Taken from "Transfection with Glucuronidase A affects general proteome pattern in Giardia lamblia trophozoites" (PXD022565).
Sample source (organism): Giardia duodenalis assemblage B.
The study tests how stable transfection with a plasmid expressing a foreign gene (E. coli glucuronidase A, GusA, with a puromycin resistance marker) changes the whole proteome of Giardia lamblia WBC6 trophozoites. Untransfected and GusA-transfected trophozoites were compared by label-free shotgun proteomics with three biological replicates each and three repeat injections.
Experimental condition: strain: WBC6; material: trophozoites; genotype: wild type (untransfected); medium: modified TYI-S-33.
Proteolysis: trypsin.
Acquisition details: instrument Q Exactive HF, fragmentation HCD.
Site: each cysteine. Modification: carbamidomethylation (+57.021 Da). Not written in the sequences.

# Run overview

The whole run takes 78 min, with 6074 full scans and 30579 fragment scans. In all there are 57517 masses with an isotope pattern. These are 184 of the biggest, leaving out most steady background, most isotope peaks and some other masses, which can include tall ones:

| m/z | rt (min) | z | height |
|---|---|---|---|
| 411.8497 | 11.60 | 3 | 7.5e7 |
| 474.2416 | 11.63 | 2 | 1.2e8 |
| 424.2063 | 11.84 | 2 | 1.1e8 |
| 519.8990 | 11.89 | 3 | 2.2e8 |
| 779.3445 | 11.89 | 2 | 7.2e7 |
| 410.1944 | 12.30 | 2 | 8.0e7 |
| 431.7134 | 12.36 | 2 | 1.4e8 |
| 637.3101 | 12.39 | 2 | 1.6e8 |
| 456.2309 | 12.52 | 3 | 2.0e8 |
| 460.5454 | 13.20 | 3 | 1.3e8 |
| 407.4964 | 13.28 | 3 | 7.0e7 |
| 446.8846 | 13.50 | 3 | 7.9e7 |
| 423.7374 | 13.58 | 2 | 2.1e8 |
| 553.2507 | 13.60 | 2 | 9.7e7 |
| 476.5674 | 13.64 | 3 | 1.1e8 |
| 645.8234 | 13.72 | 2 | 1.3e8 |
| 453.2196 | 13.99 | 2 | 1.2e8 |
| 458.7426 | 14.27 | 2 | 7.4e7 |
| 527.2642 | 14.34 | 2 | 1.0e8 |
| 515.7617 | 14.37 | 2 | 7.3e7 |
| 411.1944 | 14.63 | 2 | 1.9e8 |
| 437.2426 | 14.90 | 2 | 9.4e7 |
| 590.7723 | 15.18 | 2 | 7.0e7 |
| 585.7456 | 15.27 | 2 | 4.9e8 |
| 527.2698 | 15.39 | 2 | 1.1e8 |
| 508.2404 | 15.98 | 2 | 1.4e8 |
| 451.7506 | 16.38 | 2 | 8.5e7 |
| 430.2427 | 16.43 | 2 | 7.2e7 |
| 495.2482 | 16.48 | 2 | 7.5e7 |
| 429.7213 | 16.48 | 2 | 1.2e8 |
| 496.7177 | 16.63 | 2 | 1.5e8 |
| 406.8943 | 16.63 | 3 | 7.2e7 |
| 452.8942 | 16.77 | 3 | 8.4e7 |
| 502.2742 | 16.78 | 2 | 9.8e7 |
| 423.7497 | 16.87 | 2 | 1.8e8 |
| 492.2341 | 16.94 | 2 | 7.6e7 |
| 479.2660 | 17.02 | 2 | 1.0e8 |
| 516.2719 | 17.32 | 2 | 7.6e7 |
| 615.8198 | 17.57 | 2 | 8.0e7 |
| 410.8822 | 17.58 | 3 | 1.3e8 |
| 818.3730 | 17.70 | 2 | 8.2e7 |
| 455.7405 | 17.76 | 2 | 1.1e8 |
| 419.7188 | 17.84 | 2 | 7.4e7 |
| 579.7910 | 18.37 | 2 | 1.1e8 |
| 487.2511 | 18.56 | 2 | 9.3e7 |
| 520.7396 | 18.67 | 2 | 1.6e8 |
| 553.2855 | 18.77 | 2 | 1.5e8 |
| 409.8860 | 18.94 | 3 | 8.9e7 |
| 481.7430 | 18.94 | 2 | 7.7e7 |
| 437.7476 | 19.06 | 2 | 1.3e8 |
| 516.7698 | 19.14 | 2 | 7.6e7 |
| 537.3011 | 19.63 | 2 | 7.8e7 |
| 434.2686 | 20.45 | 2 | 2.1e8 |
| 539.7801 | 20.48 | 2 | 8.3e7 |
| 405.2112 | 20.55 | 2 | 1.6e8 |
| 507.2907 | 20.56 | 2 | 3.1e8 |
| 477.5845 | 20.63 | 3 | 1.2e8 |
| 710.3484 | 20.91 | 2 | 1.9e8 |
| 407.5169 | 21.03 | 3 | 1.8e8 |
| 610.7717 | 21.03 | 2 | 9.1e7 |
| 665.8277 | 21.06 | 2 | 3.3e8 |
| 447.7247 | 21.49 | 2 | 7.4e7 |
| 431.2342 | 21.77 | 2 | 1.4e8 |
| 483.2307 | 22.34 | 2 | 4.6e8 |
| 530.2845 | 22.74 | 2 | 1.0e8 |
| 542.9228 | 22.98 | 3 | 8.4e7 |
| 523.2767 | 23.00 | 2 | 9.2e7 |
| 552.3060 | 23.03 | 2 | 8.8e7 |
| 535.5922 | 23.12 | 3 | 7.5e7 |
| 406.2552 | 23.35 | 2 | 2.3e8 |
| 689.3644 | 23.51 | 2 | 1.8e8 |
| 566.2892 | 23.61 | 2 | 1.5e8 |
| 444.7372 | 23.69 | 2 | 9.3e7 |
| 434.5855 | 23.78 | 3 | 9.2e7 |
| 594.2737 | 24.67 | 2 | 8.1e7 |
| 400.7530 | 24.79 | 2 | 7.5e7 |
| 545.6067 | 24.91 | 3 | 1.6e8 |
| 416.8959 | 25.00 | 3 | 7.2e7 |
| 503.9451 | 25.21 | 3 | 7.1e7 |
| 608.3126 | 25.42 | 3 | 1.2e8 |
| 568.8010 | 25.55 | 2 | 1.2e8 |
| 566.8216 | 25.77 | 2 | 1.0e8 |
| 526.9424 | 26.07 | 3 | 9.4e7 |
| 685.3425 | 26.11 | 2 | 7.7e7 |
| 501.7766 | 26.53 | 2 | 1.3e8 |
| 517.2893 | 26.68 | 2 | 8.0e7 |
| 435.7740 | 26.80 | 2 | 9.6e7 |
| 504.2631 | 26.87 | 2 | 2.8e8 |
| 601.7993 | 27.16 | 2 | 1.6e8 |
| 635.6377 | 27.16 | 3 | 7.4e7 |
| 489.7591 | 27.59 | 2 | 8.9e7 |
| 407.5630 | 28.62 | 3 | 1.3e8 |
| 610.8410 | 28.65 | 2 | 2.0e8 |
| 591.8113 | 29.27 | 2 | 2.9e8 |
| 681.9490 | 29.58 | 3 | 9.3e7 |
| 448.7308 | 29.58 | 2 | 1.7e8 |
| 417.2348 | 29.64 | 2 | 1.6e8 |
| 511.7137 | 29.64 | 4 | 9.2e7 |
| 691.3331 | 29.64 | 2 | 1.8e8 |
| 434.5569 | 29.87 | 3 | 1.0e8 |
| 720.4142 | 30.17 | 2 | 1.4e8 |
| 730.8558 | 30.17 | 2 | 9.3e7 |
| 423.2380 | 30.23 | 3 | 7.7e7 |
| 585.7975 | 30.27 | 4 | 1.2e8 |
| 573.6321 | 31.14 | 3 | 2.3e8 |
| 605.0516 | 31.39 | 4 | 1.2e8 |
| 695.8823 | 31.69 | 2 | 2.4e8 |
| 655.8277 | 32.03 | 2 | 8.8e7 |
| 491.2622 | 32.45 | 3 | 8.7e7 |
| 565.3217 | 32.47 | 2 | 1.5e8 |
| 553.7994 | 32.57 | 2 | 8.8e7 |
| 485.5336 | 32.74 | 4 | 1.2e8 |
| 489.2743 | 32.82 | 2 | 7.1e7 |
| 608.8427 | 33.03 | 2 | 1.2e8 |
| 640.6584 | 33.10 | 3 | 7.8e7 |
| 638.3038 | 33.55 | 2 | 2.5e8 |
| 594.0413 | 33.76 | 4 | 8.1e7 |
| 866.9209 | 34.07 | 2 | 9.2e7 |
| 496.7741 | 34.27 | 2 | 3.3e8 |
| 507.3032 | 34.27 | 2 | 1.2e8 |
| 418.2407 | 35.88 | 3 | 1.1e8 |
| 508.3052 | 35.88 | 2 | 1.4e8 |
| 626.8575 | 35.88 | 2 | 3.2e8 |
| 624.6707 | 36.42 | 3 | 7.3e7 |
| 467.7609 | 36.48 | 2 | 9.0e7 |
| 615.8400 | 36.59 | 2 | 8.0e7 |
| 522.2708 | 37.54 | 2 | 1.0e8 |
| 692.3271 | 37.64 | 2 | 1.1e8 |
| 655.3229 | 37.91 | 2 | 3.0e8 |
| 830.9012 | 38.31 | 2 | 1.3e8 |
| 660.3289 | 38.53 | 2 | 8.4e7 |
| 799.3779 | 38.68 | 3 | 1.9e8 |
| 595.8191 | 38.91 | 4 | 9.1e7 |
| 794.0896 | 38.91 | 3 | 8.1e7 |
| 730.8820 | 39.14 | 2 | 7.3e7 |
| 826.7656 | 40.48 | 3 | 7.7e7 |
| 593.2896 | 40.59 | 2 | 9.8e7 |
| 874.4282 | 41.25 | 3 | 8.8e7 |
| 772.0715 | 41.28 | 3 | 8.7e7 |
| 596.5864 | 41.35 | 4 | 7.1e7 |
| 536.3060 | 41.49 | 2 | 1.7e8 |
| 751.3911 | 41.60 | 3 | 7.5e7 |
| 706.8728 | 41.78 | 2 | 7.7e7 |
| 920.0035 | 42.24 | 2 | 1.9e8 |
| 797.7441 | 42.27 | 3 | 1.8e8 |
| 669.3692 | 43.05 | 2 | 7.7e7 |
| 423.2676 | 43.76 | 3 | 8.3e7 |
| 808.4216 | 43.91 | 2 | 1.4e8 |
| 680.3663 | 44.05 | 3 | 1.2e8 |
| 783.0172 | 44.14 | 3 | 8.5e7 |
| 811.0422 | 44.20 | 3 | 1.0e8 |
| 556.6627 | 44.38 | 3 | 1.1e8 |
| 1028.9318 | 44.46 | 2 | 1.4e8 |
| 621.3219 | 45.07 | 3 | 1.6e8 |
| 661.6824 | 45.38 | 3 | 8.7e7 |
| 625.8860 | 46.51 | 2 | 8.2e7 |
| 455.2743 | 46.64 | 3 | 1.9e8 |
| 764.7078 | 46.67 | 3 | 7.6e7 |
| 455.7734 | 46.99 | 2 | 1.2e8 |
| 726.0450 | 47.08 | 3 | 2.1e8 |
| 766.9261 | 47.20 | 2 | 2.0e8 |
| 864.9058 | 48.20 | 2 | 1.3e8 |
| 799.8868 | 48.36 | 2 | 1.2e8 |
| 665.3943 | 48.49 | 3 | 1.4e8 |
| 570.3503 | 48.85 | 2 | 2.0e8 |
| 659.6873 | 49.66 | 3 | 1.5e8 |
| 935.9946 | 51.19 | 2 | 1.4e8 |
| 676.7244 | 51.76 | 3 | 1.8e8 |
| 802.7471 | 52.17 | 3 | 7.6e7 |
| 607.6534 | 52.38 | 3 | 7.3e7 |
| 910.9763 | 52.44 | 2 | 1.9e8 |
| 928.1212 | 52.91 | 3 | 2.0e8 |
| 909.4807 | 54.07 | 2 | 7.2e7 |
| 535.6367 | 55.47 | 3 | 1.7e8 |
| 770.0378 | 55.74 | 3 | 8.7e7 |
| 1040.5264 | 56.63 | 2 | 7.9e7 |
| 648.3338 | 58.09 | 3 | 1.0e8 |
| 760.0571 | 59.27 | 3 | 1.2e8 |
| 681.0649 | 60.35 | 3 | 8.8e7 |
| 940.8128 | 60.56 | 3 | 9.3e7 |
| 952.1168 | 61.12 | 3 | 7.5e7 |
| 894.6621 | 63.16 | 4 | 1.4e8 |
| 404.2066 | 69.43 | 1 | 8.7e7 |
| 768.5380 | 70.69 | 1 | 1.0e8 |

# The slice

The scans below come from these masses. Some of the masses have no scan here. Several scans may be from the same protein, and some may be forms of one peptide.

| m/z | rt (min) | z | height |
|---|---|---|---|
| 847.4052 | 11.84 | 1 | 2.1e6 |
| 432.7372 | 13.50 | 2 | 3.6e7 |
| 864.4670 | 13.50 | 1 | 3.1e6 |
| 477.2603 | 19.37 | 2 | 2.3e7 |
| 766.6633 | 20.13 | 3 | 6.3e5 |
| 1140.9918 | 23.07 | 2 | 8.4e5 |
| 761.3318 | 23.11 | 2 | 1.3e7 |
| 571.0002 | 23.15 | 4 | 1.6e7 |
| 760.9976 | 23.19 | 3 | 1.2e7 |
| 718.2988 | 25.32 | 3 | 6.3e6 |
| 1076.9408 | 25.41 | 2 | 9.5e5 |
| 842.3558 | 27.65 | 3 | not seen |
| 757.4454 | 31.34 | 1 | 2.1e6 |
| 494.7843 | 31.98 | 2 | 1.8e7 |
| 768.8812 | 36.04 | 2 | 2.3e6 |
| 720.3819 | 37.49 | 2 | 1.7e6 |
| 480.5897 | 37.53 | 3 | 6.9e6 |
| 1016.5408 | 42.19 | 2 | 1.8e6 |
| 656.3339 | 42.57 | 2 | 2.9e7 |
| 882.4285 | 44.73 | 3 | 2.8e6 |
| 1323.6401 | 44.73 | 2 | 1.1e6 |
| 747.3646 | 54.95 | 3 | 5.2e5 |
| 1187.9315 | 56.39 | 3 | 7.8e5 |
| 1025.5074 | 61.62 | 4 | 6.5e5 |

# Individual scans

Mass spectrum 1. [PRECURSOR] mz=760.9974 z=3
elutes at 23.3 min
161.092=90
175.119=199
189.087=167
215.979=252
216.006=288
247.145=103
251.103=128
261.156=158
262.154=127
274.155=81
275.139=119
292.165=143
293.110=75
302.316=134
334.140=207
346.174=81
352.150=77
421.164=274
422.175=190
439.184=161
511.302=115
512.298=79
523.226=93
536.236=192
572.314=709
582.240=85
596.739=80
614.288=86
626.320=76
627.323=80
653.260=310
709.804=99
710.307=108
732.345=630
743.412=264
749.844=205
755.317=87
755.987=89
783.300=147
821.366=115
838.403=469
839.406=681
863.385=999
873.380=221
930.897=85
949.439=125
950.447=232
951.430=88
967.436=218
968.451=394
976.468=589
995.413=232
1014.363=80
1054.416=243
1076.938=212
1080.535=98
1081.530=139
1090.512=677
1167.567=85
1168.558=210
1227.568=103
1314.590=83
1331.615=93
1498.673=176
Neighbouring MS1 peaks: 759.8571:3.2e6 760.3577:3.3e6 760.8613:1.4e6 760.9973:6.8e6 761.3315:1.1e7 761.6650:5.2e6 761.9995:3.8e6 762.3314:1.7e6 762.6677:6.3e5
Best candidate: KYEDSCPSSHNIMCPNVSR
Match probability: 0.99
Could also be: nothing close
Fragment ions:
175.12 y1 +R
262.15 y2 +S
572.31 y5 +PNV
732.35 y6 +C
863.39 y7 +M
976.47 y8 +I
1090.51 y9 +N
1227.57 y10 +H
614.29 y10++
1314.59 y11 +S
1498.67 y13 +PS
749.84 y13++
873.38 y15++ +SC
930.90 y16++ +D
995.41 y17++ +E
1076.94 y18++ +Y
292.17 b2 +KY
536.24 b4 +ED
783.30 b6 +SC
1054.42 b9 +PSS
653.26 b11++ +HN
709.80 b12++ +I
274.16 b2-H2O
275.14 b2-NH3
755.32 p-NH3+++
293.11 int(YE)
523.23 int(PSSHN)
710.31 b12++ isotope
Probable second peptide in the scan: STYSIEPDDHINK [z=2] - b2 189.09, y2 261.16, b3 352.15, b4 439.18, y4 511.30, y7 838.40, y9 1080.54, y10 1167.57

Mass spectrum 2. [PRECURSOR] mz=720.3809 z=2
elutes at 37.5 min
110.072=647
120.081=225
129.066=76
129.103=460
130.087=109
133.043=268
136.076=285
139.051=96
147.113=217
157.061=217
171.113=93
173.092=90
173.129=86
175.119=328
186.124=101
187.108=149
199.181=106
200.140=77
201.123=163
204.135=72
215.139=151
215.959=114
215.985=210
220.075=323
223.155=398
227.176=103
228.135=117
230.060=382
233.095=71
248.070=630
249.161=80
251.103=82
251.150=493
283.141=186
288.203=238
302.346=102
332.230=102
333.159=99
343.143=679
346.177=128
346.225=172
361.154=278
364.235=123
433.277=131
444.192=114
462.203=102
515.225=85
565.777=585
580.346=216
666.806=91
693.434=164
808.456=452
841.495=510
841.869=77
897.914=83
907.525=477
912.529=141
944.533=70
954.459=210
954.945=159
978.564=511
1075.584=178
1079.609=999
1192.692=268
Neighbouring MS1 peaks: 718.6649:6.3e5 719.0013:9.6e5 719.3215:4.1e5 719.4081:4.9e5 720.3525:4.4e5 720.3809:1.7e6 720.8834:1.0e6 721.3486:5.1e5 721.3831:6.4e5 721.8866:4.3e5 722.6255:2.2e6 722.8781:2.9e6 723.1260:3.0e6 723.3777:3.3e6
Best candidate: CSITAVDIFTGKK
Match probability: 0.98
Could also be: nothing close
Fragment ions:
147.11 y1 +K
332.23 y3 +GK
433.28 y4 +T
580.35 y5 +F
693.43 y6 +I
808.46 y7 +D
907.53 y8 +V
978.56 y9 +A
1079.61 y10 +T
1192.69 y11 +I
248.07 b2 +CS
361.15 b3 +I
462.20 b4 +T
129.10 y1-H2O
130.09 y1-NH3
230.06 b2-H2O
343.14 b3-H2O
444.19 b4-H2O
515.23 b5-H2O
133.04 a1
220.08 a2
333.16 a3
171.11 int(AV)
173.09 int(TA)
173.13 int(SI-CO)
186.12 int(GK)
201.12 int(SI)
215.14 int(IT)
120.08 imm F

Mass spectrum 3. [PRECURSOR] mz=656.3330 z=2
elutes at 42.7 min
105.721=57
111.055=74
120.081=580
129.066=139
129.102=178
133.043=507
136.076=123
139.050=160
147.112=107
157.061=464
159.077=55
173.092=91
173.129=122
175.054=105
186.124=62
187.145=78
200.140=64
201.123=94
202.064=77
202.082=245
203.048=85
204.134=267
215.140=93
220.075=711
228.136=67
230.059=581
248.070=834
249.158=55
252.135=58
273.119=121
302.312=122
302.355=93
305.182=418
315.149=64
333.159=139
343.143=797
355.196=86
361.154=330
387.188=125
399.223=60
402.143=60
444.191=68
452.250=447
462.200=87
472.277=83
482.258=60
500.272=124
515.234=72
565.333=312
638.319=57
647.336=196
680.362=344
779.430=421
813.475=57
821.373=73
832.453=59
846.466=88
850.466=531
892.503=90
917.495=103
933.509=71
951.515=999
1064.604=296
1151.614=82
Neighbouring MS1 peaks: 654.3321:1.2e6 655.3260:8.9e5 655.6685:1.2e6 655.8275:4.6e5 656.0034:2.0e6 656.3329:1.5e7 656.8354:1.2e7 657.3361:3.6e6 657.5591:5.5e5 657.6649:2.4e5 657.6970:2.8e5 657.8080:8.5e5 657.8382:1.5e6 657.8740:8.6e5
Against scan 2, this peptide measures about 128.10 Da lighter. Recurring here: scan 2's b2, b3, b4 and y1. Shifted by that mass: that scan's y3 to 204.13 (y2 here), y4 to 305.18 (y3 here), y5 to 452.25 (y4 here), y6 to 565.33 (y5 here), y7 to 680.36 (y6 here).
Best candidate: CSITAVDIFTGK
Match probability: 0.99
Could also be: nothing close
Fragment ions:
147.11 y1 +K
204.13 y2 +G
305.18 y3 +T
452.25 y4 +F
565.33 y5 +I
680.36 y6 +D
779.43 y7 +V
850.47 y8 +A
951.52 y9 +T
1064.60 y10 +I
248.07 b2 +CS
361.15 b3 +I
462.20 b4 +T
129.10 y1-H2O
186.12 y2-H2O
832.45 y8-H2O
933.51 y9-H2O
230.06 b2-H2O
343.14 b3-H2O
444.19 b4-H2O
133.04 a1
220.08 a2
333.16 a3
159.08 int(TG)
173.09 int(TA)
173.13 int(SI-CO)
187.15 int(IT-CO)
201.12 int(SI)
215.14 int(IT)
387.19 int(TAVD)
399.22 int(AVDI)
120.08 imm F

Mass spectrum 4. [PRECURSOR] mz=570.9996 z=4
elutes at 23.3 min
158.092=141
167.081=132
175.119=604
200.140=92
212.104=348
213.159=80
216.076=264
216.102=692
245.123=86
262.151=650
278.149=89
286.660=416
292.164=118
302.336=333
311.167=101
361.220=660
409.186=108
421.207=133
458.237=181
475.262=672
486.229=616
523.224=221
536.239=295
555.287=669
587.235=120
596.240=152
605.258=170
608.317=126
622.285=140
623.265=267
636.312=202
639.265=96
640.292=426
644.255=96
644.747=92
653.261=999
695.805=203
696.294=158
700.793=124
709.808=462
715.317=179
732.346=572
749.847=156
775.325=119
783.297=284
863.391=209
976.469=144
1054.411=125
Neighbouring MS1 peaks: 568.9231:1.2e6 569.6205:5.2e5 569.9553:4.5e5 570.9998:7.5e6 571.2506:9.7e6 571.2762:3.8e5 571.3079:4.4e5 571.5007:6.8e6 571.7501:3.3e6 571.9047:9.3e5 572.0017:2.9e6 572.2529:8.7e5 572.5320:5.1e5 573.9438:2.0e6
Same neutral mass as scan 1, at another charge and at about the same time. Shared peaks include scan 1's b11++, b12++, y1, y2, y6, y7, y8 and y13++.
Best candidate: KYEDSCPSSHNIMCPNVSR
Match probability: 0.99
Could also be: nothing close
Fragment ions:
175.12 y1 +R
262.15 y2 +S
361.22 y3 +V
475.26 y4 +N
286.66 y5++ +P
732.35 y6 +C
863.39 y7 +M
976.47 y8 +I
749.85 y13++
292.16 b2 +KY
421.21 b3 +E
536.24 b4 +D
623.27 b5 +S
783.30 b6 +C
1054.41 b9 +PSS
596.24 b10++ +H
653.26 b11++ +N
709.81 b12++ +I
775.33 b13++ +M
158.09 y1-NH3
245.12 y2-NH3
458.24 y4-NH3
555.29 y5-NH3
278.15 y5-NH3++
715.32 y6-NH3
605.26 b5-H2O
587.24 b10-H2O++
644.26 b11-H2O++
644.75 b11-NH3++
700.79 b12-H2O++
212.10 int(PN)
409.19 int(PSSH)
523.22 int(PSSHN)
636.31 int(PSSHNI)

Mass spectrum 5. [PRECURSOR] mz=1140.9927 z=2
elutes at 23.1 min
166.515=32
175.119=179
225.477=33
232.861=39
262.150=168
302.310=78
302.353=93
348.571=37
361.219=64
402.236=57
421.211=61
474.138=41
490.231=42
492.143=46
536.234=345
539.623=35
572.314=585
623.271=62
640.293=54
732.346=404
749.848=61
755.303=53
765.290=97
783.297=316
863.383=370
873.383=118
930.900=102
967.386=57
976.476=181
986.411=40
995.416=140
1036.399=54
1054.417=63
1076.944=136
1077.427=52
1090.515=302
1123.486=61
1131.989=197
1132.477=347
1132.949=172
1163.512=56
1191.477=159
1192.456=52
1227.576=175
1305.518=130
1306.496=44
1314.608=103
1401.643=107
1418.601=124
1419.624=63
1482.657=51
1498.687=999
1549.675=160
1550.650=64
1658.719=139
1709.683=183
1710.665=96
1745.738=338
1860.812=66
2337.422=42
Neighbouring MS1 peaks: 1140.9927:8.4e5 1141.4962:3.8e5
Same neutral mass as scan 1, in a different charge state and at about the same time. The peaks in common include that scan's y10, y11, y13, y13++, y15++, y16++, y17++ and y18++.
Best candidate: KYEDSCPSSHNIMCPNVSR
Match probability: 0.99
Could also be: nothing close
Fragment ions:
175.12 y1 +R
262.15 y2 +S
361.22 y3 +V
572.31 y5 +PN
732.35 y6 +C
863.38 y7 +M
976.48 y8 +I
1090.52 y9 +N
1227.58 y10 +H
1314.61 y11 +S
1401.64 y12 +S
1498.69 y13 +P
749.85 y13++
1658.72 y14 +C
1745.74 y15 +S
873.38 y15++
930.90 y16++ +D
995.42 y17++ +E
1076.94 y18++ +Y
421.21 b3 +KYE
536.23 b4 +D
623.27 b5 +S
783.30 b6 +C
967.39 b8 +PS
1054.42 b9 +S
1191.48 b10 +H
1305.52 b11 +N
1418.60 b12 +I
1709.68 b14 +MC
986.41 y17-H2O++
765.29 b6-H2O
1036.40 b9-H2O
755.30 a6
1131.99 p-H2O++
1132.48 p-NH3++
492.14 int(EDSC)

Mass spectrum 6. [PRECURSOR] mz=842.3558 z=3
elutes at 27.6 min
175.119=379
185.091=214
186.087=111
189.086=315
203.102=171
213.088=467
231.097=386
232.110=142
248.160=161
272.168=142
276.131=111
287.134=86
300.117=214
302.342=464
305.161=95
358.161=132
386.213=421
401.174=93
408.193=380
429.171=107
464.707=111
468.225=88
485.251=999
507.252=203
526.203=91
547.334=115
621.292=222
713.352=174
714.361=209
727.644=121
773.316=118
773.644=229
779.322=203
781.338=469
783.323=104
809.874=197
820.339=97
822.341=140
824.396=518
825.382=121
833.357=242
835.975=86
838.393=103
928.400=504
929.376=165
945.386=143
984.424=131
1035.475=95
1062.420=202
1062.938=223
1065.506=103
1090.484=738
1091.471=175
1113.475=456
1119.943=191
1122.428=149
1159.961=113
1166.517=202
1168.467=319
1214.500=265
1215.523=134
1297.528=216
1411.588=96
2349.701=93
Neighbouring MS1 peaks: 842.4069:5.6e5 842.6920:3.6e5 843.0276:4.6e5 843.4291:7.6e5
Best candidate: STPDSFSCKDNATGQFCNVCTK at M+1
Match probability: 0.98
Could also be: nothing close
Fragment ions:
248.16 y2 +TK
408.19 y3 +C
507.25 y4 +V
621.29 y5 +N
781.34 y6 +C
928.40 y7 +F
464.71 y7++
1113.48 y9 +GQ
945.39 y16++
1119.94 y19++ +DSF
779.32 y20+++ +P
189.09 b2 +ST
401.17 b4 +PD
1411.59 b13
1159.96 y20-NH3++
287.13 int(NAT)
300.12 int(PDS)

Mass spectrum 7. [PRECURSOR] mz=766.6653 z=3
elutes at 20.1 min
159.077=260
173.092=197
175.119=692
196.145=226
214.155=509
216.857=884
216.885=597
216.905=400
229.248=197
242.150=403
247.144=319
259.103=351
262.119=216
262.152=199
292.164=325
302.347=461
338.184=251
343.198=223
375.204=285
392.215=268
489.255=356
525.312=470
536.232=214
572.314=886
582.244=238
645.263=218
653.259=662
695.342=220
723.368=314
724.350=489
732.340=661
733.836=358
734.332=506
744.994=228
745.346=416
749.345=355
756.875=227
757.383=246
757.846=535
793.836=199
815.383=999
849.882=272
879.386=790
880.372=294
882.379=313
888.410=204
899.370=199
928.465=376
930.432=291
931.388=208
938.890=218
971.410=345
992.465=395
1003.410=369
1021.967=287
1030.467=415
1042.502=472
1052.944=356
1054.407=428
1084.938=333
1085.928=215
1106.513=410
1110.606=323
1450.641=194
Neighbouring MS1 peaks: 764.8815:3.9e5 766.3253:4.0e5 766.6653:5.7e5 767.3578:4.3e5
Best candidate: KYEDSCPSSHNIM[Oxidation]CPNVSR at M+1
Match probability: 0.99
Could also be: nothing close
Fragment ions:
175.12 y1 +R
262.15 y2 +S
572.31 y5 +PNV
732.34 y6 +C
879.39 y7 +M[Oxidation]
992.47 y8 +I
1106.51 y9 +N
757.85 y13++
938.89 y16++ +DSC
1003.41 y17++ +E
1084.94 y18++ +Y
292.16 b2 +KY
536.23 b4 +ED
1054.41 b9
653.26 b11++ +HN
815.38 y7-CH4SO
928.47 y8-CH4SO
1042.50 y9-CH4SO
749.35 y13-NH3++
971.41 y17-CH4SO++
1052.94 b18-H2O++
744.99 p-CH4SO+++

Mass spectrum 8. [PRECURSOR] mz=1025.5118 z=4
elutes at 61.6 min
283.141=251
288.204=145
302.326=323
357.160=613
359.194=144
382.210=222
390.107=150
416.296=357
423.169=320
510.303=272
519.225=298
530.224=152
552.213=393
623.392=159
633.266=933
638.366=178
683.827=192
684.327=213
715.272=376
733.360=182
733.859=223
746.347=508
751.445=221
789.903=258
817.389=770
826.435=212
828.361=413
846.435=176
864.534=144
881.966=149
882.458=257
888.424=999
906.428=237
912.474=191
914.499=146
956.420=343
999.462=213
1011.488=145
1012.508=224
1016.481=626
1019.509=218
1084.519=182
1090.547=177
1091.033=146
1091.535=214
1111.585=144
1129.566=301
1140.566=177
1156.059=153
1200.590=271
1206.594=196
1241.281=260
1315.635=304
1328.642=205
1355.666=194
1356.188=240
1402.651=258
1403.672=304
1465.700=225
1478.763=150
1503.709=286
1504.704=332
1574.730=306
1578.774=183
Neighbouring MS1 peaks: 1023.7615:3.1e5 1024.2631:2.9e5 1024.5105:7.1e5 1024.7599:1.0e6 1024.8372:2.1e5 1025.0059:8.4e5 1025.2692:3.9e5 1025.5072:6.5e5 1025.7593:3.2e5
Best candidate: unknown

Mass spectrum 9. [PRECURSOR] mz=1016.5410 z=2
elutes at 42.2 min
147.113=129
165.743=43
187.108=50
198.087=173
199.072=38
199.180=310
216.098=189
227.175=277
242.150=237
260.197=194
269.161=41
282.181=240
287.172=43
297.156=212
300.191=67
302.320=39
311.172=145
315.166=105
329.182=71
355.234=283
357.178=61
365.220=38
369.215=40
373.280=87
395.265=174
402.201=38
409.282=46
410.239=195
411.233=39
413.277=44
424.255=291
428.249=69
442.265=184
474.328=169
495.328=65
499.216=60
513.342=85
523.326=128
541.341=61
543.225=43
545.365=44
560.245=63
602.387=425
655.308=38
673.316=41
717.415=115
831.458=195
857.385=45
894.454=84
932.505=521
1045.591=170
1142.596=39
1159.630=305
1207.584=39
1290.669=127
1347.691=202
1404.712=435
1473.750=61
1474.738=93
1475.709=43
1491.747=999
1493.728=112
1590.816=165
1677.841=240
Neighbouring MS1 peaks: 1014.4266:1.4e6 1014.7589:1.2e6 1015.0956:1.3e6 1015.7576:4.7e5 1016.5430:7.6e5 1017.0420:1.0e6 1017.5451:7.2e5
Best candidate: ILQSVSGGMNITNDGATILK
Match probability: 0.99
Could also be: nothing close
Fragment ions:
147.11 y1 +K
260.20 y2 +L
373.28 y3 +I
474.33 y4 +T
545.37 y5 +A
602.39 y6 +G
717.42 y7 +D
831.46 y8 +N
932.51 y9 +T
1045.59 y10 +I
1159.63 y11 +N
1290.67 y12 +M
1347.69 y13 +G
1404.71 y14 +G
1491.75 y15 +S
1590.82 y16 +V
1677.84 y17 +S
227.18 b2 +IL
355.23 b3 +Q
442.27 b4 +S
1142.60 y11-NH3
894.45 y18-H2O++
424.26 b4-H2O
523.33 b5-H2O
199.18 a2
187.11 int(SV)
198.09 int(QS-H2O)
216.10 int(QS)
242.15 int(LQ)
297.16 int(QSV-H2O)
311.17 int(LQS-H2O)
315.17 int(QSV)
329.18 int(LQS)
402.20 int(QSVS)
428.25 int(LQSV)

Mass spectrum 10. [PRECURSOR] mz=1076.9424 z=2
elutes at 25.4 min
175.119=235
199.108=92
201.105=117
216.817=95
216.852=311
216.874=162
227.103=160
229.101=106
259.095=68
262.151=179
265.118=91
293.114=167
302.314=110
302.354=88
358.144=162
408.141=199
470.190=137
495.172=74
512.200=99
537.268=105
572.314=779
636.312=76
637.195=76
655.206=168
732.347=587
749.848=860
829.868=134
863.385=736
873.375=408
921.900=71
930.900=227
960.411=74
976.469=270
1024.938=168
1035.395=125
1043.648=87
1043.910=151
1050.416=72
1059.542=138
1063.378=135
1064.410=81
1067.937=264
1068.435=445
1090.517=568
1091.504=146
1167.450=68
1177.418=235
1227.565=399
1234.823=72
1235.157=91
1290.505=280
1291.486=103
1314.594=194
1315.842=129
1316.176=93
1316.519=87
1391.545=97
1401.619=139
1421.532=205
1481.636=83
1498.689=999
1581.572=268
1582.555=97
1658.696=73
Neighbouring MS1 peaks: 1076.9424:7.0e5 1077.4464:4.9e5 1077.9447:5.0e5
Relative to scan 4, this peptide measures about 128.10 Da lighter. Shared peaks include that scan's y1, y2, y6, y7, y8 and y13++. Moved by the same mass: scan 4's b3 to 293.11 (b2 here), b4 to 408.14 (b3 here), b5 to 495.17 (b4 here), b6 to 655.21 (b5 here).
Best candidate: YEDSCPSSHNIMCPNVSR
Match probability: 0.99
Could also be: nothing close
Fragment ions:
175.12 y1 +R
262.15 y2 +S
572.31 y5 +PNV
732.35 y6 +C
863.39 y7 +M
976.47 y8 +I
1090.52 y9 +N
1227.57 y10 +H
1314.59 y11 +S
1401.62 y12 +S
1498.69 y13 +P
749.85 y13++
1658.70 y14 +C
829.87 y14++
873.38 y15++ +S
930.90 y16++ +D
293.11 b2 +YE
408.14 b3 +D
495.17 b4 +S
655.21 b5 +C
1063.38 b9
1177.42 b10 +N
1290.51 b11 +I
1421.53 b12 +M
1581.57 b13 +C
921.90 y16-H2O++
637.20 b5-H2O
265.12 a2
1067.94 p-H2O++
1068.44 p-NH3++
636.31 int(PSSHNI)

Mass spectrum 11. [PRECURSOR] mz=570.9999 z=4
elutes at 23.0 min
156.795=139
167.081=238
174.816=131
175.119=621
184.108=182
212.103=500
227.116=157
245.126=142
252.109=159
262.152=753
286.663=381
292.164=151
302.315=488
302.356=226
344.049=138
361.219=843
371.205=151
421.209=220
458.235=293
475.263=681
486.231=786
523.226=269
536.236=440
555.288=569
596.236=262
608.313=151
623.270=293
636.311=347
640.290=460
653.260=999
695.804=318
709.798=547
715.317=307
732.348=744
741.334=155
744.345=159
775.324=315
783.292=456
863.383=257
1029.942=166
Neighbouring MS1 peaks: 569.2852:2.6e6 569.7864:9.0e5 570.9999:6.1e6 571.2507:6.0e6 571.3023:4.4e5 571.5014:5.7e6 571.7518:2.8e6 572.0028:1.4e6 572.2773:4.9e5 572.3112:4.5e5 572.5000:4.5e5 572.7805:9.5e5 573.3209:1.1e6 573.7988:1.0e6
Same neutral mass as scan 1, in a different charge state and at about the same time. Shared peaks include scan 1's b4, b6, b11++, b12++, y1, y2, y6 and y7.
Best candidate: KYEDSCPSSHNIMCPNVSR
Match probability: 0.99
Could also be: nothing close
Fragment ions:
175.12 y1 +R
262.15 y2 +S
361.22 y3 +V
475.26 y4 +N
286.66 y5++ +P
732.35 y6 +C
863.38 y7 +M
292.16 b2 +KY
421.21 b3 +E
536.24 b4 +D
623.27 b5 +S
783.29 b6 +C
596.24 b10++
653.26 b11++ +N
709.80 b12++ +I
775.32 b13++ +M
245.13 y2-NH3
458.24 y4-NH3
555.29 y5-NH3
715.32 y6-NH3
741.33 y13-NH3++
184.11 int(PN-CO)
212.10 int(PN)
252.11 int(HN)
523.23 int(PSSHN)
636.31 int(PSSHNI)

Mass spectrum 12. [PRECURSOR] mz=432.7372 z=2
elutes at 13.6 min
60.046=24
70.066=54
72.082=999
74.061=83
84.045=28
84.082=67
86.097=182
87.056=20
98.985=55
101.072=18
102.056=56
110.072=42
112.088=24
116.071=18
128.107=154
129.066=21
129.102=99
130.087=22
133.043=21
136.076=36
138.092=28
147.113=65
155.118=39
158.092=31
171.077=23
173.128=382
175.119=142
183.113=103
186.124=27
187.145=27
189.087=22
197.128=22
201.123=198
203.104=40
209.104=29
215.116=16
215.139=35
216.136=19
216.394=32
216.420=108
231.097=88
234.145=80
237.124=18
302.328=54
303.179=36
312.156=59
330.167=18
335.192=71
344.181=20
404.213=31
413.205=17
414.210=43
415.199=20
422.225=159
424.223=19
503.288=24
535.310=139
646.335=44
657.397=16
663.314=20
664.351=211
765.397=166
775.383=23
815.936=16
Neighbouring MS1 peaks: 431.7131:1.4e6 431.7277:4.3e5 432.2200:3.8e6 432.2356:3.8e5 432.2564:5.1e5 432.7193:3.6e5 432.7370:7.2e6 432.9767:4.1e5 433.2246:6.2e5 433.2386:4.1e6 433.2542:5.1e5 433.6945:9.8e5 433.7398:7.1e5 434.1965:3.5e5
Best candidate: VTEISTSK
Match probability: 0.99
Could also be: nothing close
Fragment ions:
147.11 y1 +K
234.15 y2 +S
335.19 y3 +T
422.23 y4 +S
535.31 y5 +I
664.35 y6 +E
765.40 y7 +T
201.12 b2 +VT
330.17 b3 +E
129.10 y1-H2O
130.09 y1-NH3
216.14 y2-H2O
404.21 y4-H2O
203.10 y4-NH3++
646.34 y6-H2O
183.11 b2-H2O
312.16 b3-H2O
173.13 a2
424.22 p-NH3++
171.08 int(ST-H2O)
189.09 int(ST)
231.10 int(TE)
344.18 int(TEI)
60.05 imm S
72.08 imm V
74.06 imm T
84.05 imm E-H2O
84.08 imm K-NH3
86.10 imm L/I
102.06 imm E

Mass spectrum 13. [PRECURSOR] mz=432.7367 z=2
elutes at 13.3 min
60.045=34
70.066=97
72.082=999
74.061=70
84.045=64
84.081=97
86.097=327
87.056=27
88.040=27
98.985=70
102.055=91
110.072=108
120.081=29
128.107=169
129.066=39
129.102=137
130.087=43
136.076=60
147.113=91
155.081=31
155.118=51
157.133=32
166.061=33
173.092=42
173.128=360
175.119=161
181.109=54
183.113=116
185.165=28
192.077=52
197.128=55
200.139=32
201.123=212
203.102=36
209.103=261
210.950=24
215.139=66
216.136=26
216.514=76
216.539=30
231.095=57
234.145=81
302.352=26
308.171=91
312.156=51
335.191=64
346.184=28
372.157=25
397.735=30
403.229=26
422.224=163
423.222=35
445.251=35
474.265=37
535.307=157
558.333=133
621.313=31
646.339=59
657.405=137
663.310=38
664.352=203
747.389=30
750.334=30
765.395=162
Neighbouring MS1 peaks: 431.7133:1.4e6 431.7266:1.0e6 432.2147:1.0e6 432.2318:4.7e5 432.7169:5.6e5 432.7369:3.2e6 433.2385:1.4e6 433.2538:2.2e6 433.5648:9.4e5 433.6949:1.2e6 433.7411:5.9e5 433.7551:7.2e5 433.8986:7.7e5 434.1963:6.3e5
The same precursor as scan 12 and at about the same time. The peaks in common include that scan's b2, y1, y2, y3, y4, y5, y6 and y7.
Best candidate: VTEISTSK
Match probability: 0.99
Could also be: nothing close
Fragment ions:
147.11 y1 +K
234.15 y2 +S
335.19 y3 +T
422.22 y4 +S
535.31 y5 +I
664.35 y6 +E
765.40 y7 +T
201.12 b2 +VT
129.10 y1-H2O
130.09 y1-NH3
216.14 y2-H2O
203.10 y4-NH3++
646.34 y6-H2O
747.39 y7-H2O
183.11 b2-H2O
312.16 b3-H2O
173.13 a2
60.05 imm S
72.08 imm V
74.06 imm T
84.05 imm E-H2O
84.08 imm K-NH3
86.10 imm L/I
102.06 imm E
Probable second peptide in the scan: AHVIVGNR [z=2] - y1 175.12, b2 209.10, b3 308.17, y3 346.18, y4 445.25, y5 558.33, y6 657.41

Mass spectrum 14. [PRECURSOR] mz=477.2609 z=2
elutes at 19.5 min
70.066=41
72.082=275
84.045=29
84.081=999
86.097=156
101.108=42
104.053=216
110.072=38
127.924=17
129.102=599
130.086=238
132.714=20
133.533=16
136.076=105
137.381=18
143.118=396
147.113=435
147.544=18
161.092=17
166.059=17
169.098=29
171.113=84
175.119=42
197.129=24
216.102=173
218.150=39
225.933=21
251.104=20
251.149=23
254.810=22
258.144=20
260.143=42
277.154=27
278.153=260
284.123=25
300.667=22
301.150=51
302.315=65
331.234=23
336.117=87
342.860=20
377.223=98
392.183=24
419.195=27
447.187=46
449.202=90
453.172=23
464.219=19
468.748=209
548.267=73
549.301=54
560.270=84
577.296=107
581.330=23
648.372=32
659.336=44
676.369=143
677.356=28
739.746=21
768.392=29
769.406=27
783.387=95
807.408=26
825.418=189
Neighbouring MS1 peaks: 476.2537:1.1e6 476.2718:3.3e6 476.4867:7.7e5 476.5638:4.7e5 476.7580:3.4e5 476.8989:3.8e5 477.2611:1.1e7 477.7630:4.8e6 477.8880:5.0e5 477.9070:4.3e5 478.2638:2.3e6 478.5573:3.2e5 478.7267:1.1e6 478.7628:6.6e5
Best candidate: KGDYIVMK
Match probability: 0.99
Could also be: nothing close
Fragment ions:
147.11 y1 +K
278.15 y2 +M
377.22 y3 +V
768.39 y6 +DYI
825.42 y7 +G
301.15 b3 +KGD
464.22 b4 +Y
577.30 b5 +I
676.37 b6 +V
807.41 b7 +M
129.10 y1-H2O
130.09 y1-NH3
260.14 y2-H2O
169.10 b2-NH3
284.12 b3-NH3
447.19 b4-NH3
560.27 b5-NH3
659.34 b6-NH3
101.11 a1
549.30 a5
648.37 a6
468.75 p-NH3++
277.15 int(YI)
336.12 int(GDY)
392.18 int(DYI)
449.20 int(GDYI)
72.08 imm V
84.08 imm K-NH3
86.10 imm L/I
104.05 imm M
136.08 imm Y

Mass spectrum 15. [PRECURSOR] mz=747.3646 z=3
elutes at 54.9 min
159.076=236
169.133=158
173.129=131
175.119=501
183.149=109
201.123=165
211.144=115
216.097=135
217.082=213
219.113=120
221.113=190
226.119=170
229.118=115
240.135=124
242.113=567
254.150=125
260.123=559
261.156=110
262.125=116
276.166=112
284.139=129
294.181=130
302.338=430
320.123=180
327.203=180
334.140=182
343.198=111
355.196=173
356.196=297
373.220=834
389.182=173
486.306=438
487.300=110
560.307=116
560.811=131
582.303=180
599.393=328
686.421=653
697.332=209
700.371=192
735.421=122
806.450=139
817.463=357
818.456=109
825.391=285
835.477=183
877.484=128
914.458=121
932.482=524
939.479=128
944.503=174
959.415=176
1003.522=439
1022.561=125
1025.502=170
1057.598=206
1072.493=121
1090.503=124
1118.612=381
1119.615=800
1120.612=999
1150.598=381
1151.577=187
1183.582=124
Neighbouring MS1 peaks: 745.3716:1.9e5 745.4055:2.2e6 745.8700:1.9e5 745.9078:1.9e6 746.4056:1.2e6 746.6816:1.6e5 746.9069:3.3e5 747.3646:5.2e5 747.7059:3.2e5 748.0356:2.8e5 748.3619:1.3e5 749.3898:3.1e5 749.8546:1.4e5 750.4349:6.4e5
Best candidate: EKEDPYQSLFADMSLLPTR
Match probability: 0.90
Could also be: nothing close
Fragment ions:
175.12 y1 +R
276.17 y2 +T
373.22 y3 +P
486.31 y4 +L
599.39 y5 +L
686.42 y6 +S
817.46 y7 +M
932.48 y8 +D
1003.52 y9 +A
1150.60 y10 +F
1090.50 b9
356.20 y3-NH3
240.14 b2-H2O
959.42 b8-H2O
1072.49 b9-H2O
334.14 int(FAD)
389.18 int(PYQ)

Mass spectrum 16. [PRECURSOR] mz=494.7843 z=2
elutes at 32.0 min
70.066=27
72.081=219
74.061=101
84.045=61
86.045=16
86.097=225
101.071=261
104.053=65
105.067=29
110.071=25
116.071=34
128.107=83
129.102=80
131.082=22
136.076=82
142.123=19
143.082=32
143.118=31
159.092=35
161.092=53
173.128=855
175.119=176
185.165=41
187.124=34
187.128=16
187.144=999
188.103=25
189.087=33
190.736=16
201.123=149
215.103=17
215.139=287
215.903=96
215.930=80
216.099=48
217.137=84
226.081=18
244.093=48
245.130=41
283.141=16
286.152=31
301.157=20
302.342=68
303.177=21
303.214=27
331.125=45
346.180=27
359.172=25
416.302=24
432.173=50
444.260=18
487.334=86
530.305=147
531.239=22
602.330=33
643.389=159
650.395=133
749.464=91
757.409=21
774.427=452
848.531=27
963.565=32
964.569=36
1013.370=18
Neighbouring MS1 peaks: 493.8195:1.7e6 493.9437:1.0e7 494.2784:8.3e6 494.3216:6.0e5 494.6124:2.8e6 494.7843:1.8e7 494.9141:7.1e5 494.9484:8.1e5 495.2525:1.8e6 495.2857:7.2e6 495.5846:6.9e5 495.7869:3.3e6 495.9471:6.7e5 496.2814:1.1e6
Best candidate: TIMINIQR
Match probability: 0.99
Could also be: nothing close
Fragment ions:
175.12 y1 +R
303.18 y2 +Q
530.31 y4 +NI
643.39 y5 +I
774.43 y6 +M
444.26 y7++ +I
215.14 b2 +TI
346.18 b3 +M
286.15 y2-NH3
757.41 y6-NH3
74.06 a1
187.14 a2
217.14 int(IM-CO)
245.13 int(IM)
359.17 int(MIN)
84.05 imm Q-NH3
86.10 imm L/I
101.07 imm Q
104.05 imm M

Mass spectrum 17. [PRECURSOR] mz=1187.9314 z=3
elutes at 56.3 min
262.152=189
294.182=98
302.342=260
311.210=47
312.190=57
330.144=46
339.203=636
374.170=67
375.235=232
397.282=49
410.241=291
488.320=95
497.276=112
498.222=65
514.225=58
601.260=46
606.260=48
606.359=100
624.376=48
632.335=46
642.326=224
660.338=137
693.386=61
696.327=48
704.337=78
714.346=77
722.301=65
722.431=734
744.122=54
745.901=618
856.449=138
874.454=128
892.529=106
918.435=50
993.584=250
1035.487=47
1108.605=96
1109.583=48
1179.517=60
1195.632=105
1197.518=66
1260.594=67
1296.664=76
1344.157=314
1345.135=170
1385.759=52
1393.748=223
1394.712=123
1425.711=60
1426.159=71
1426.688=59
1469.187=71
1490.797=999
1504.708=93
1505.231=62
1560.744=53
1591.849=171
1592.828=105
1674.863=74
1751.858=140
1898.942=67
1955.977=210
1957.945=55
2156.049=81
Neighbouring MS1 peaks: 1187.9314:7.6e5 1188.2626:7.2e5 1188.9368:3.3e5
Best candidate: LTPLQASYPEFSASIGFCTPPTSDTGLPHILSR at M+1
Match probability: 0.99
Could also be: nothing close
Fragment ions:
262.15 y2 +SR
375.24 y3 +L
488.32 y4 +I
722.43 y6 +PH
892.53 y8 +GL
993.58 y9 +T
1108.61 y10 +D
1195.63 y11 +S
1393.75 y13 +PT
1490.80 y14 +P
745.90 y14++
1591.85 y15 +T
1751.86 y16 +C
1898.94 y17 +F
1955.98 y18 +G
2156.05 y20 +SI
1344.16 y25++
1425.71 y26++ +Y
1469.19 y27++ +S
1504.71 y28++ +A
312.19 b3 +LTP
624.38 b6 +LQA
874.45 b8 +SY
294.18 b3-H2O
606.36 b6-H2O
693.39 b7-H2O
856.45 b8-H2O
339.20 int(PLQ)
374.17 int(PEF)
410.24 int(PLQA)
498.22 int(PPTSD)
660.34 int(PLQASY)

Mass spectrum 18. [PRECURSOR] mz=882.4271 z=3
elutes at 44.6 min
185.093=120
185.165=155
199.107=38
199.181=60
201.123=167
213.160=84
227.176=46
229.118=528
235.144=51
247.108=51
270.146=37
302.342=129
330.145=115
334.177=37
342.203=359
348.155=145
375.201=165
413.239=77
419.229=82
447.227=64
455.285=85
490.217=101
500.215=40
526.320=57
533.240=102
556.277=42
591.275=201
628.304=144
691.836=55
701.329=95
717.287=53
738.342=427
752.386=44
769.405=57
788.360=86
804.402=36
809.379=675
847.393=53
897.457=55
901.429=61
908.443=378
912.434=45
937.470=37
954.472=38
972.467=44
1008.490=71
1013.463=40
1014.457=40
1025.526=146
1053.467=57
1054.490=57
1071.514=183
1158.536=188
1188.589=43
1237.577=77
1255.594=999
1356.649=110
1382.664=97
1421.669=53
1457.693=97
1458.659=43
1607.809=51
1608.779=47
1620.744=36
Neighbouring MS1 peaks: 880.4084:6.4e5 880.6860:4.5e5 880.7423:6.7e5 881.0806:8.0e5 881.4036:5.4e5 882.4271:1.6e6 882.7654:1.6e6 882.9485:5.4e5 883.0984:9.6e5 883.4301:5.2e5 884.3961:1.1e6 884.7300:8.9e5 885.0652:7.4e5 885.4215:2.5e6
Best candidate: VEIIANEQGAYTTPSYVAFTDAER
Match probability: 0.99
Could also be: nothing close
Fragment ions:
375.20 y3 +AER
490.22 y4 +D
591.28 y5 +T
738.34 y6 +F
809.38 y7 +A
908.44 y8 +V
1071.51 y9 +Y
1158.54 y10 +S
1255.59 y11 +P
628.30 y11++
1356.65 y12 +T
1457.69 y13 +T
1620.74 y14 +Y
229.12 b2 +VE
342.20 b3 +I
455.29 b4 +I
526.32 b5 +A
769.41 b7 +NE
897.46 b8 +Q
954.47 b9 +G
1025.53 b10 +A
1188.59 b11 +Y
1054.49 y9-NH3
1237.58 y11-H2O
752.39 b7-NH3
937.47 b9-NH3
1008.49 b10-NH3
201.12 a2
185.09 int(PS)
199.11 int(TP)
199.18 int(II-CO)
227.18 int(II)
330.15 int(PSY-H2O)
334.18 int(YVA)
348.16 int(PSY)
419.23 int(VAFT)
447.23 int(PSYV)

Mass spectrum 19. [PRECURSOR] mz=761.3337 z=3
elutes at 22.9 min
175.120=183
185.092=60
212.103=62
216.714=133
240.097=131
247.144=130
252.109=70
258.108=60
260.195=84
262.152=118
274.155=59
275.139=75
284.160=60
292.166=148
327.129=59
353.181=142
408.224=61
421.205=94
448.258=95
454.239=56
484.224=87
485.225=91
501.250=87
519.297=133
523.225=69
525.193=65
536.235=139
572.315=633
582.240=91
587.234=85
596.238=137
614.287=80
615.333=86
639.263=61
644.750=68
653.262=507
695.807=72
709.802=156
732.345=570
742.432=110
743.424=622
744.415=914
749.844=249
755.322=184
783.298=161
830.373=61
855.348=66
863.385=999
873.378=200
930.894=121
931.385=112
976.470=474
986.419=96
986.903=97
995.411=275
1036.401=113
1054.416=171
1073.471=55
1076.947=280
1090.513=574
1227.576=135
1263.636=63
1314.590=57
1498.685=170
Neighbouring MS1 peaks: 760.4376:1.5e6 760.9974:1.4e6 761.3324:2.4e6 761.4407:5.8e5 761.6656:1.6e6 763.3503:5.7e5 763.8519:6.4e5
Best candidate: KYEDSCPSSHNIMCPNVSR at M+1
Match probability: 0.99
Could also be: nothing close
Fragment ions:
175.12 y1 +R
262.15 y2 +S
572.32 y5 +PNV
732.35 y6 +C
863.39 y7 +M
976.47 y8 +I
1090.51 y9 +N
1227.58 y10 +H
614.29 y10++
1314.59 y11 +S
1498.69 y13 +PS
749.84 y13++
873.38 y15++ +SC
930.89 y16++ +D
995.41 y17++ +E
1076.95 y18++ +Y
292.17 b2 +KY
421.21 b3 +E
536.24 b4 +D
783.30 b6 +SC
1054.42 b9 +PSS
596.24 b10++ +H
653.26 b11++ +N
709.80 b12++ +I
855.35 b14++ +MC
986.42 y17-H2O++
986.90 y17-NH3++
274.16 b2-H2O
275.14 b2-NH3
1036.40 b9-H2O
587.23 b10-H2O++
644.75 b11-NH3++
755.32 p-NH3+++
185.09 int(PS)
212.10 int(PN)
252.11 int(HN)
523.23 int(PSSHN)

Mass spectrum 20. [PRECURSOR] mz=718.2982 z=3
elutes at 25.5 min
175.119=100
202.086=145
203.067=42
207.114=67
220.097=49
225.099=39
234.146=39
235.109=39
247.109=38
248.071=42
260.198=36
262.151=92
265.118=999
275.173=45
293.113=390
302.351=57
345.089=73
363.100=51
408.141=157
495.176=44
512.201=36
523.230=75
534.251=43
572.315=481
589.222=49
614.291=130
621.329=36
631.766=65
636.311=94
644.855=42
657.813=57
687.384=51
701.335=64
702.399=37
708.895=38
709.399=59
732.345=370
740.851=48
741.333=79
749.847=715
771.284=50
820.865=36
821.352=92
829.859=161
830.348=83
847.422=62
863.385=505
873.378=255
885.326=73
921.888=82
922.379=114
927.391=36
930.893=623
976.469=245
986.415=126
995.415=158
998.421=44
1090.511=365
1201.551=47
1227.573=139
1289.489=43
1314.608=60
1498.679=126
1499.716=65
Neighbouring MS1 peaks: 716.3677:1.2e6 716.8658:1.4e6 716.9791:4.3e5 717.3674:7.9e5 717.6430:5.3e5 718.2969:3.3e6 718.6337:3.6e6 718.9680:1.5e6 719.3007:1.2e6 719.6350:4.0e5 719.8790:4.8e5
The same neutral mass as scan 10, in a different charge state and at about the same time. Shared peaks include that scan's y9, y10, y11, y13, y13++, y14++, y15++ and y16++.
Best candidate: YEDSCPSSHNIMCPNVSR
Match probability: 0.99
Could also be: nothing close
Fragment ions:
175.12 y1 +R
262.15 y2 +S
572.32 y5 +PNV
732.35 y6 +C
863.39 y7 +M
976.47 y8 +I
1090.51 y9 +N
1227.57 y10 +H
614.29 y10++
1314.61 y11 +S
657.81 y11++
1498.68 y13 +PS
749.85 y13++
829.86 y14++ +C
873.38 y15++ +S
930.89 y16++ +D
995.42 y17++ +E
293.11 b2 +YE
408.14 b3 +D
495.18 b4 +S
589.22 b10++
740.85 y13-H2O++
741.33 y13-NH3++
820.87 y14-H2O++
821.35 y14-NH3++
921.89 y16-H2O++
922.38 y16-NH3++
986.42 y17-H2O++
265.12 a2
203.07 int(DS)
225.10 int(SH)
248.07 int(SC)
345.09 int(DSC-H2O)
363.10 int(DSC)
523.23 int(PSSHN)
636.31 int(PSSHNI)

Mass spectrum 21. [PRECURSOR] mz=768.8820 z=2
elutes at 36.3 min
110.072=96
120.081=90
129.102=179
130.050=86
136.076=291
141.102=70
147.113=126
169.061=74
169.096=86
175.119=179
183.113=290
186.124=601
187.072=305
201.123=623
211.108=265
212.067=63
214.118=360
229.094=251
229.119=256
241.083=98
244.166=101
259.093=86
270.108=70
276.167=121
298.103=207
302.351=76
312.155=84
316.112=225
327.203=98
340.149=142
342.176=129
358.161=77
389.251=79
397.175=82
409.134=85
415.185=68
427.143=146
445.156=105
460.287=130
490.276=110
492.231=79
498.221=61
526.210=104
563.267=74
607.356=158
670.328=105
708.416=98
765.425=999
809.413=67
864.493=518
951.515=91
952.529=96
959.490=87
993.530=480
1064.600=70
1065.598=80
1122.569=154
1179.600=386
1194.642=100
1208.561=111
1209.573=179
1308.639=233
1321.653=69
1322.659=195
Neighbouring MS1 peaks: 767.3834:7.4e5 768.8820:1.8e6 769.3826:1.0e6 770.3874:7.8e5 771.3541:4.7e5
Best candidate: EVEGEEVGTFALTR
Match probability: 0.99
Could also be: nothing close
Fragment ions:
175.12 y1 +R
276.17 y2 +T
389.25 y3 +L
460.29 y4 +A
607.36 y5 +F
765.43 y7 +GT
864.49 y8 +V
993.53 y9 +E
1122.57 y10 +E
1179.60 y11 +G
1308.64 y12 +E
229.12 b2 +EV
358.16 b3 +E
415.19 b4 +G
211.11 b2-H2O
340.15 b3-H2O
397.18 b4-H2O
526.21 b5-H2O
201.12 a2
169.06 int(EG-H2O)
187.07 int(EG)
241.08 int(EE-H2O)
259.09 int(EE)
298.10 int(EGE-H2O)
316.11 int(EGE)
445.16 int(EGEE)
120.08 imm F

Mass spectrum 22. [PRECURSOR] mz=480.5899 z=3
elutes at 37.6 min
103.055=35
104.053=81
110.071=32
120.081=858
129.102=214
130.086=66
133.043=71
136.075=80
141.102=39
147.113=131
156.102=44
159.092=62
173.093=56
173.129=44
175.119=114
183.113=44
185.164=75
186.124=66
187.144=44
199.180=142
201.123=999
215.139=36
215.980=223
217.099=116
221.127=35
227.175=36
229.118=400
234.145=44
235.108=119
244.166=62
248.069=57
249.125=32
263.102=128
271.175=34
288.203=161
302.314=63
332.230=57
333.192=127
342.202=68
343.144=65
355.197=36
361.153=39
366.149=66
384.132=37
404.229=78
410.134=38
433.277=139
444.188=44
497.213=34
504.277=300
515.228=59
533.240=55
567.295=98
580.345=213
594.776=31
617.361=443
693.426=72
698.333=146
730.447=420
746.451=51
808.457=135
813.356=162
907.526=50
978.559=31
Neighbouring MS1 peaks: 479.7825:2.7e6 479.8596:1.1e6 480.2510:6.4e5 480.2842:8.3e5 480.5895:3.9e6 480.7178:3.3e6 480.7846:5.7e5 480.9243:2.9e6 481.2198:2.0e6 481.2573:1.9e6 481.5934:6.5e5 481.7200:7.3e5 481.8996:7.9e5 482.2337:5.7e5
Same neutral mass as scan 2, in a different charge state and at about the same time. Recurring here: that scan's y1, y3, y4, y5, y6, y7, y8 and y9.
Best candidate: CSITAVDIFTGKK
Match probability: 0.99
Could also be: nothing close
Fragment ions:
147.11 y1 +K
332.23 y3 +GK
433.28 y4 +T
580.35 y5 +F
693.43 y6 +I
808.46 y7 +D
907.53 y8 +V
978.56 y9 +A
248.07 b2 +CS
361.15 b3 +I
533.24 b5 +TA
129.10 y1-H2O
130.09 y1-NH3
343.14 b3-H2O
444.19 b4-H2O
515.23 b5-H2O
133.04 a1
120.08 imm F
Probable second peptide in the scan: FDMYAWK [z=2] - b2 263.10, y2 333.19, y3 404.23, y4 567.30, y5 698.33, y6 813.36

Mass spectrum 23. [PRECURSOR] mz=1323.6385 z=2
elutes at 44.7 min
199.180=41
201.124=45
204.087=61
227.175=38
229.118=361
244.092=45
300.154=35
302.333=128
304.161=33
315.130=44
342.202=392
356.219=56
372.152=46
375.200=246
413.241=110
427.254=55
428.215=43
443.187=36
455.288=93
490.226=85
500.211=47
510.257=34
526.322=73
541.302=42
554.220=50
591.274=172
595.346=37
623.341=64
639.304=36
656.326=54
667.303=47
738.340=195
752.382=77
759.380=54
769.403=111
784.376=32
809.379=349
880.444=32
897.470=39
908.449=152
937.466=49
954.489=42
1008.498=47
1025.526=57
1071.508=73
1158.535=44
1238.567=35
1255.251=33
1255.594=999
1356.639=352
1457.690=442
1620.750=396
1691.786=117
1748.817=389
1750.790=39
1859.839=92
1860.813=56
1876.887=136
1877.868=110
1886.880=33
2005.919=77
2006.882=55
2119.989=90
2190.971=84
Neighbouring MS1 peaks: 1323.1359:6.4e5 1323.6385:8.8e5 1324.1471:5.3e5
Best candidate: VEIIANEQGAYTTPSYVAFTDAER at M+1
Match probability: 0.99
Could also be: nothing close
Fragment ions:
304.16 y2 +ER
375.20 y3 +A
490.23 y4 +D
591.27 y5 +T
738.34 y6 +F
809.38 y7 +A
908.45 y8 +V
1071.51 y9 +Y
1158.54 y10 +S
1255.59 y11 +P
1356.64 y12 +T
1457.69 y13 +T
1620.75 y14 +Y
1691.79 y15 +A
1748.82 y16 +G
1876.89 y17 +Q
2005.92 y18 +E
2190.97 y20 +AN
229.12 b2 +VE
342.20 b3 +I
455.29 b4 +I
526.32 b5 +A
769.40 b7 +NE
897.47 b8 +Q
954.49 b9 +G
1025.53 b10 +A
1238.57 y11-NH3
1859.84 y17-NH3
623.34 b6-NH3
752.38 b7-NH3
880.44 b8-NH3
937.47 b9-NH3
1008.50 b10-NH3
201.12 a2
199.18 int(II-CO)
227.18 int(II)
244.09 int(NE)
300.15 int(TTP)
315.13 int(ANE)
356.22 int(EII)
372.15 int(NEQ)
427.25 int(EIIA)
428.22 int(IANE)
443.19 int(ANEQ)

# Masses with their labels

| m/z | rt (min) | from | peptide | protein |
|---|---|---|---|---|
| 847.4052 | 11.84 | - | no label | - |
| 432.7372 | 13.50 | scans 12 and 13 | VTEISTSK | Eukaryotic translation initiation factor 5A (A0A132NQC6) |
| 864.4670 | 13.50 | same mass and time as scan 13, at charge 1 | VTEISTSK | Eukaryotic translation initiation factor 5A (A0A132NQC6) |
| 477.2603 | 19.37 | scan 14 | KGDYIVMK | Eukaryotic translation initiation factor 5A (A0A132NQC6) |
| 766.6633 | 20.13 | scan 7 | KYEDSCPSSHNIM[Oxidation]CPNVSR at M+1 | Eukaryotic translation initiation factor 5A (A0A132NQC6) |
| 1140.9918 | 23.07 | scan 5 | KYEDSCPSSHNIMCPNVSR | Eukaryotic translation initiation factor 5A (A0A132NQC6) |
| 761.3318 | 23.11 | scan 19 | KYEDSCPSSHNIMCPNVSR at M+1 | Eukaryotic translation initiation factor 5A (A0A132NQC6) |
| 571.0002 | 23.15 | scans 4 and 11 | KYEDSCPSSHNIMCPNVSR | Eukaryotic translation initiation factor 5A (A0A132NQC6) |
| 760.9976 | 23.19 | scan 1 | KYEDSCPSSHNIMCPNVSR | Eukaryotic translation initiation factor 5A (A0A132NQC6) |
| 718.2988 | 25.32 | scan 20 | YEDSCPSSHNIMCPNVSR | Eukaryotic translation initiation factor 5A (A0A132NQC6) |
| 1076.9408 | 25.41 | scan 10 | YEDSCPSSHNIMCPNVSR | Eukaryotic translation initiation factor 5A (A0A132NQC6) |
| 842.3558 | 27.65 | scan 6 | STPDSFSCKDNATGQFCNVCTK at M+1 | - |
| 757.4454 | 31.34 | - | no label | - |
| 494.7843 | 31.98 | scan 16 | TIMINIQR | Eukaryotic translation initiation factor 5A (A0A132NQC6) |
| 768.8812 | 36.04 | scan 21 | EVEGEEVGTFALTR | - |
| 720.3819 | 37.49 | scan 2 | CSITAVDIFTGKK | Eukaryotic translation initiation factor 5A (A0A132NQC6) |
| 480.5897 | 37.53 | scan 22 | CSITAVDIFTGKK | Eukaryotic translation initiation factor 5A (A0A132NQC6) |
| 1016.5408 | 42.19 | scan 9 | ILQSVSGGMNITNDGATILK | - |
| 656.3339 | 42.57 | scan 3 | CSITAVDIFTGK | Eukaryotic translation initiation factor 5A (A0A132NQC6) |
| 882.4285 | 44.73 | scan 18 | VEIIANEQGAYTTPSYVAFTDAER | - |
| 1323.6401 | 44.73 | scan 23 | VEIIANEQGAYTTPSYVAFTDAER at M+1 | - |
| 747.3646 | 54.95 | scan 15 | EKEDPYQSLFADMSLLPTR | - |
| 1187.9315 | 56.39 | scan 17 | LTPLQASYPEFSASIGFCTPPTSDTGLPHILSR at M+1 | - |
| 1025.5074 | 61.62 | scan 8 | no label | - |

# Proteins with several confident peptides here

- Scans 1, 2, 3, 4, 5, 7, 10, 11, 12, 13, 14, 16, 19, 20 and 22: 7 peptides of Eukaryotic translation initiation factor 5A (QR46_3766, A0A132NQC6). These scans cover residues 19-26, 33-40, 49-79 and 127-134 of its 150 residues.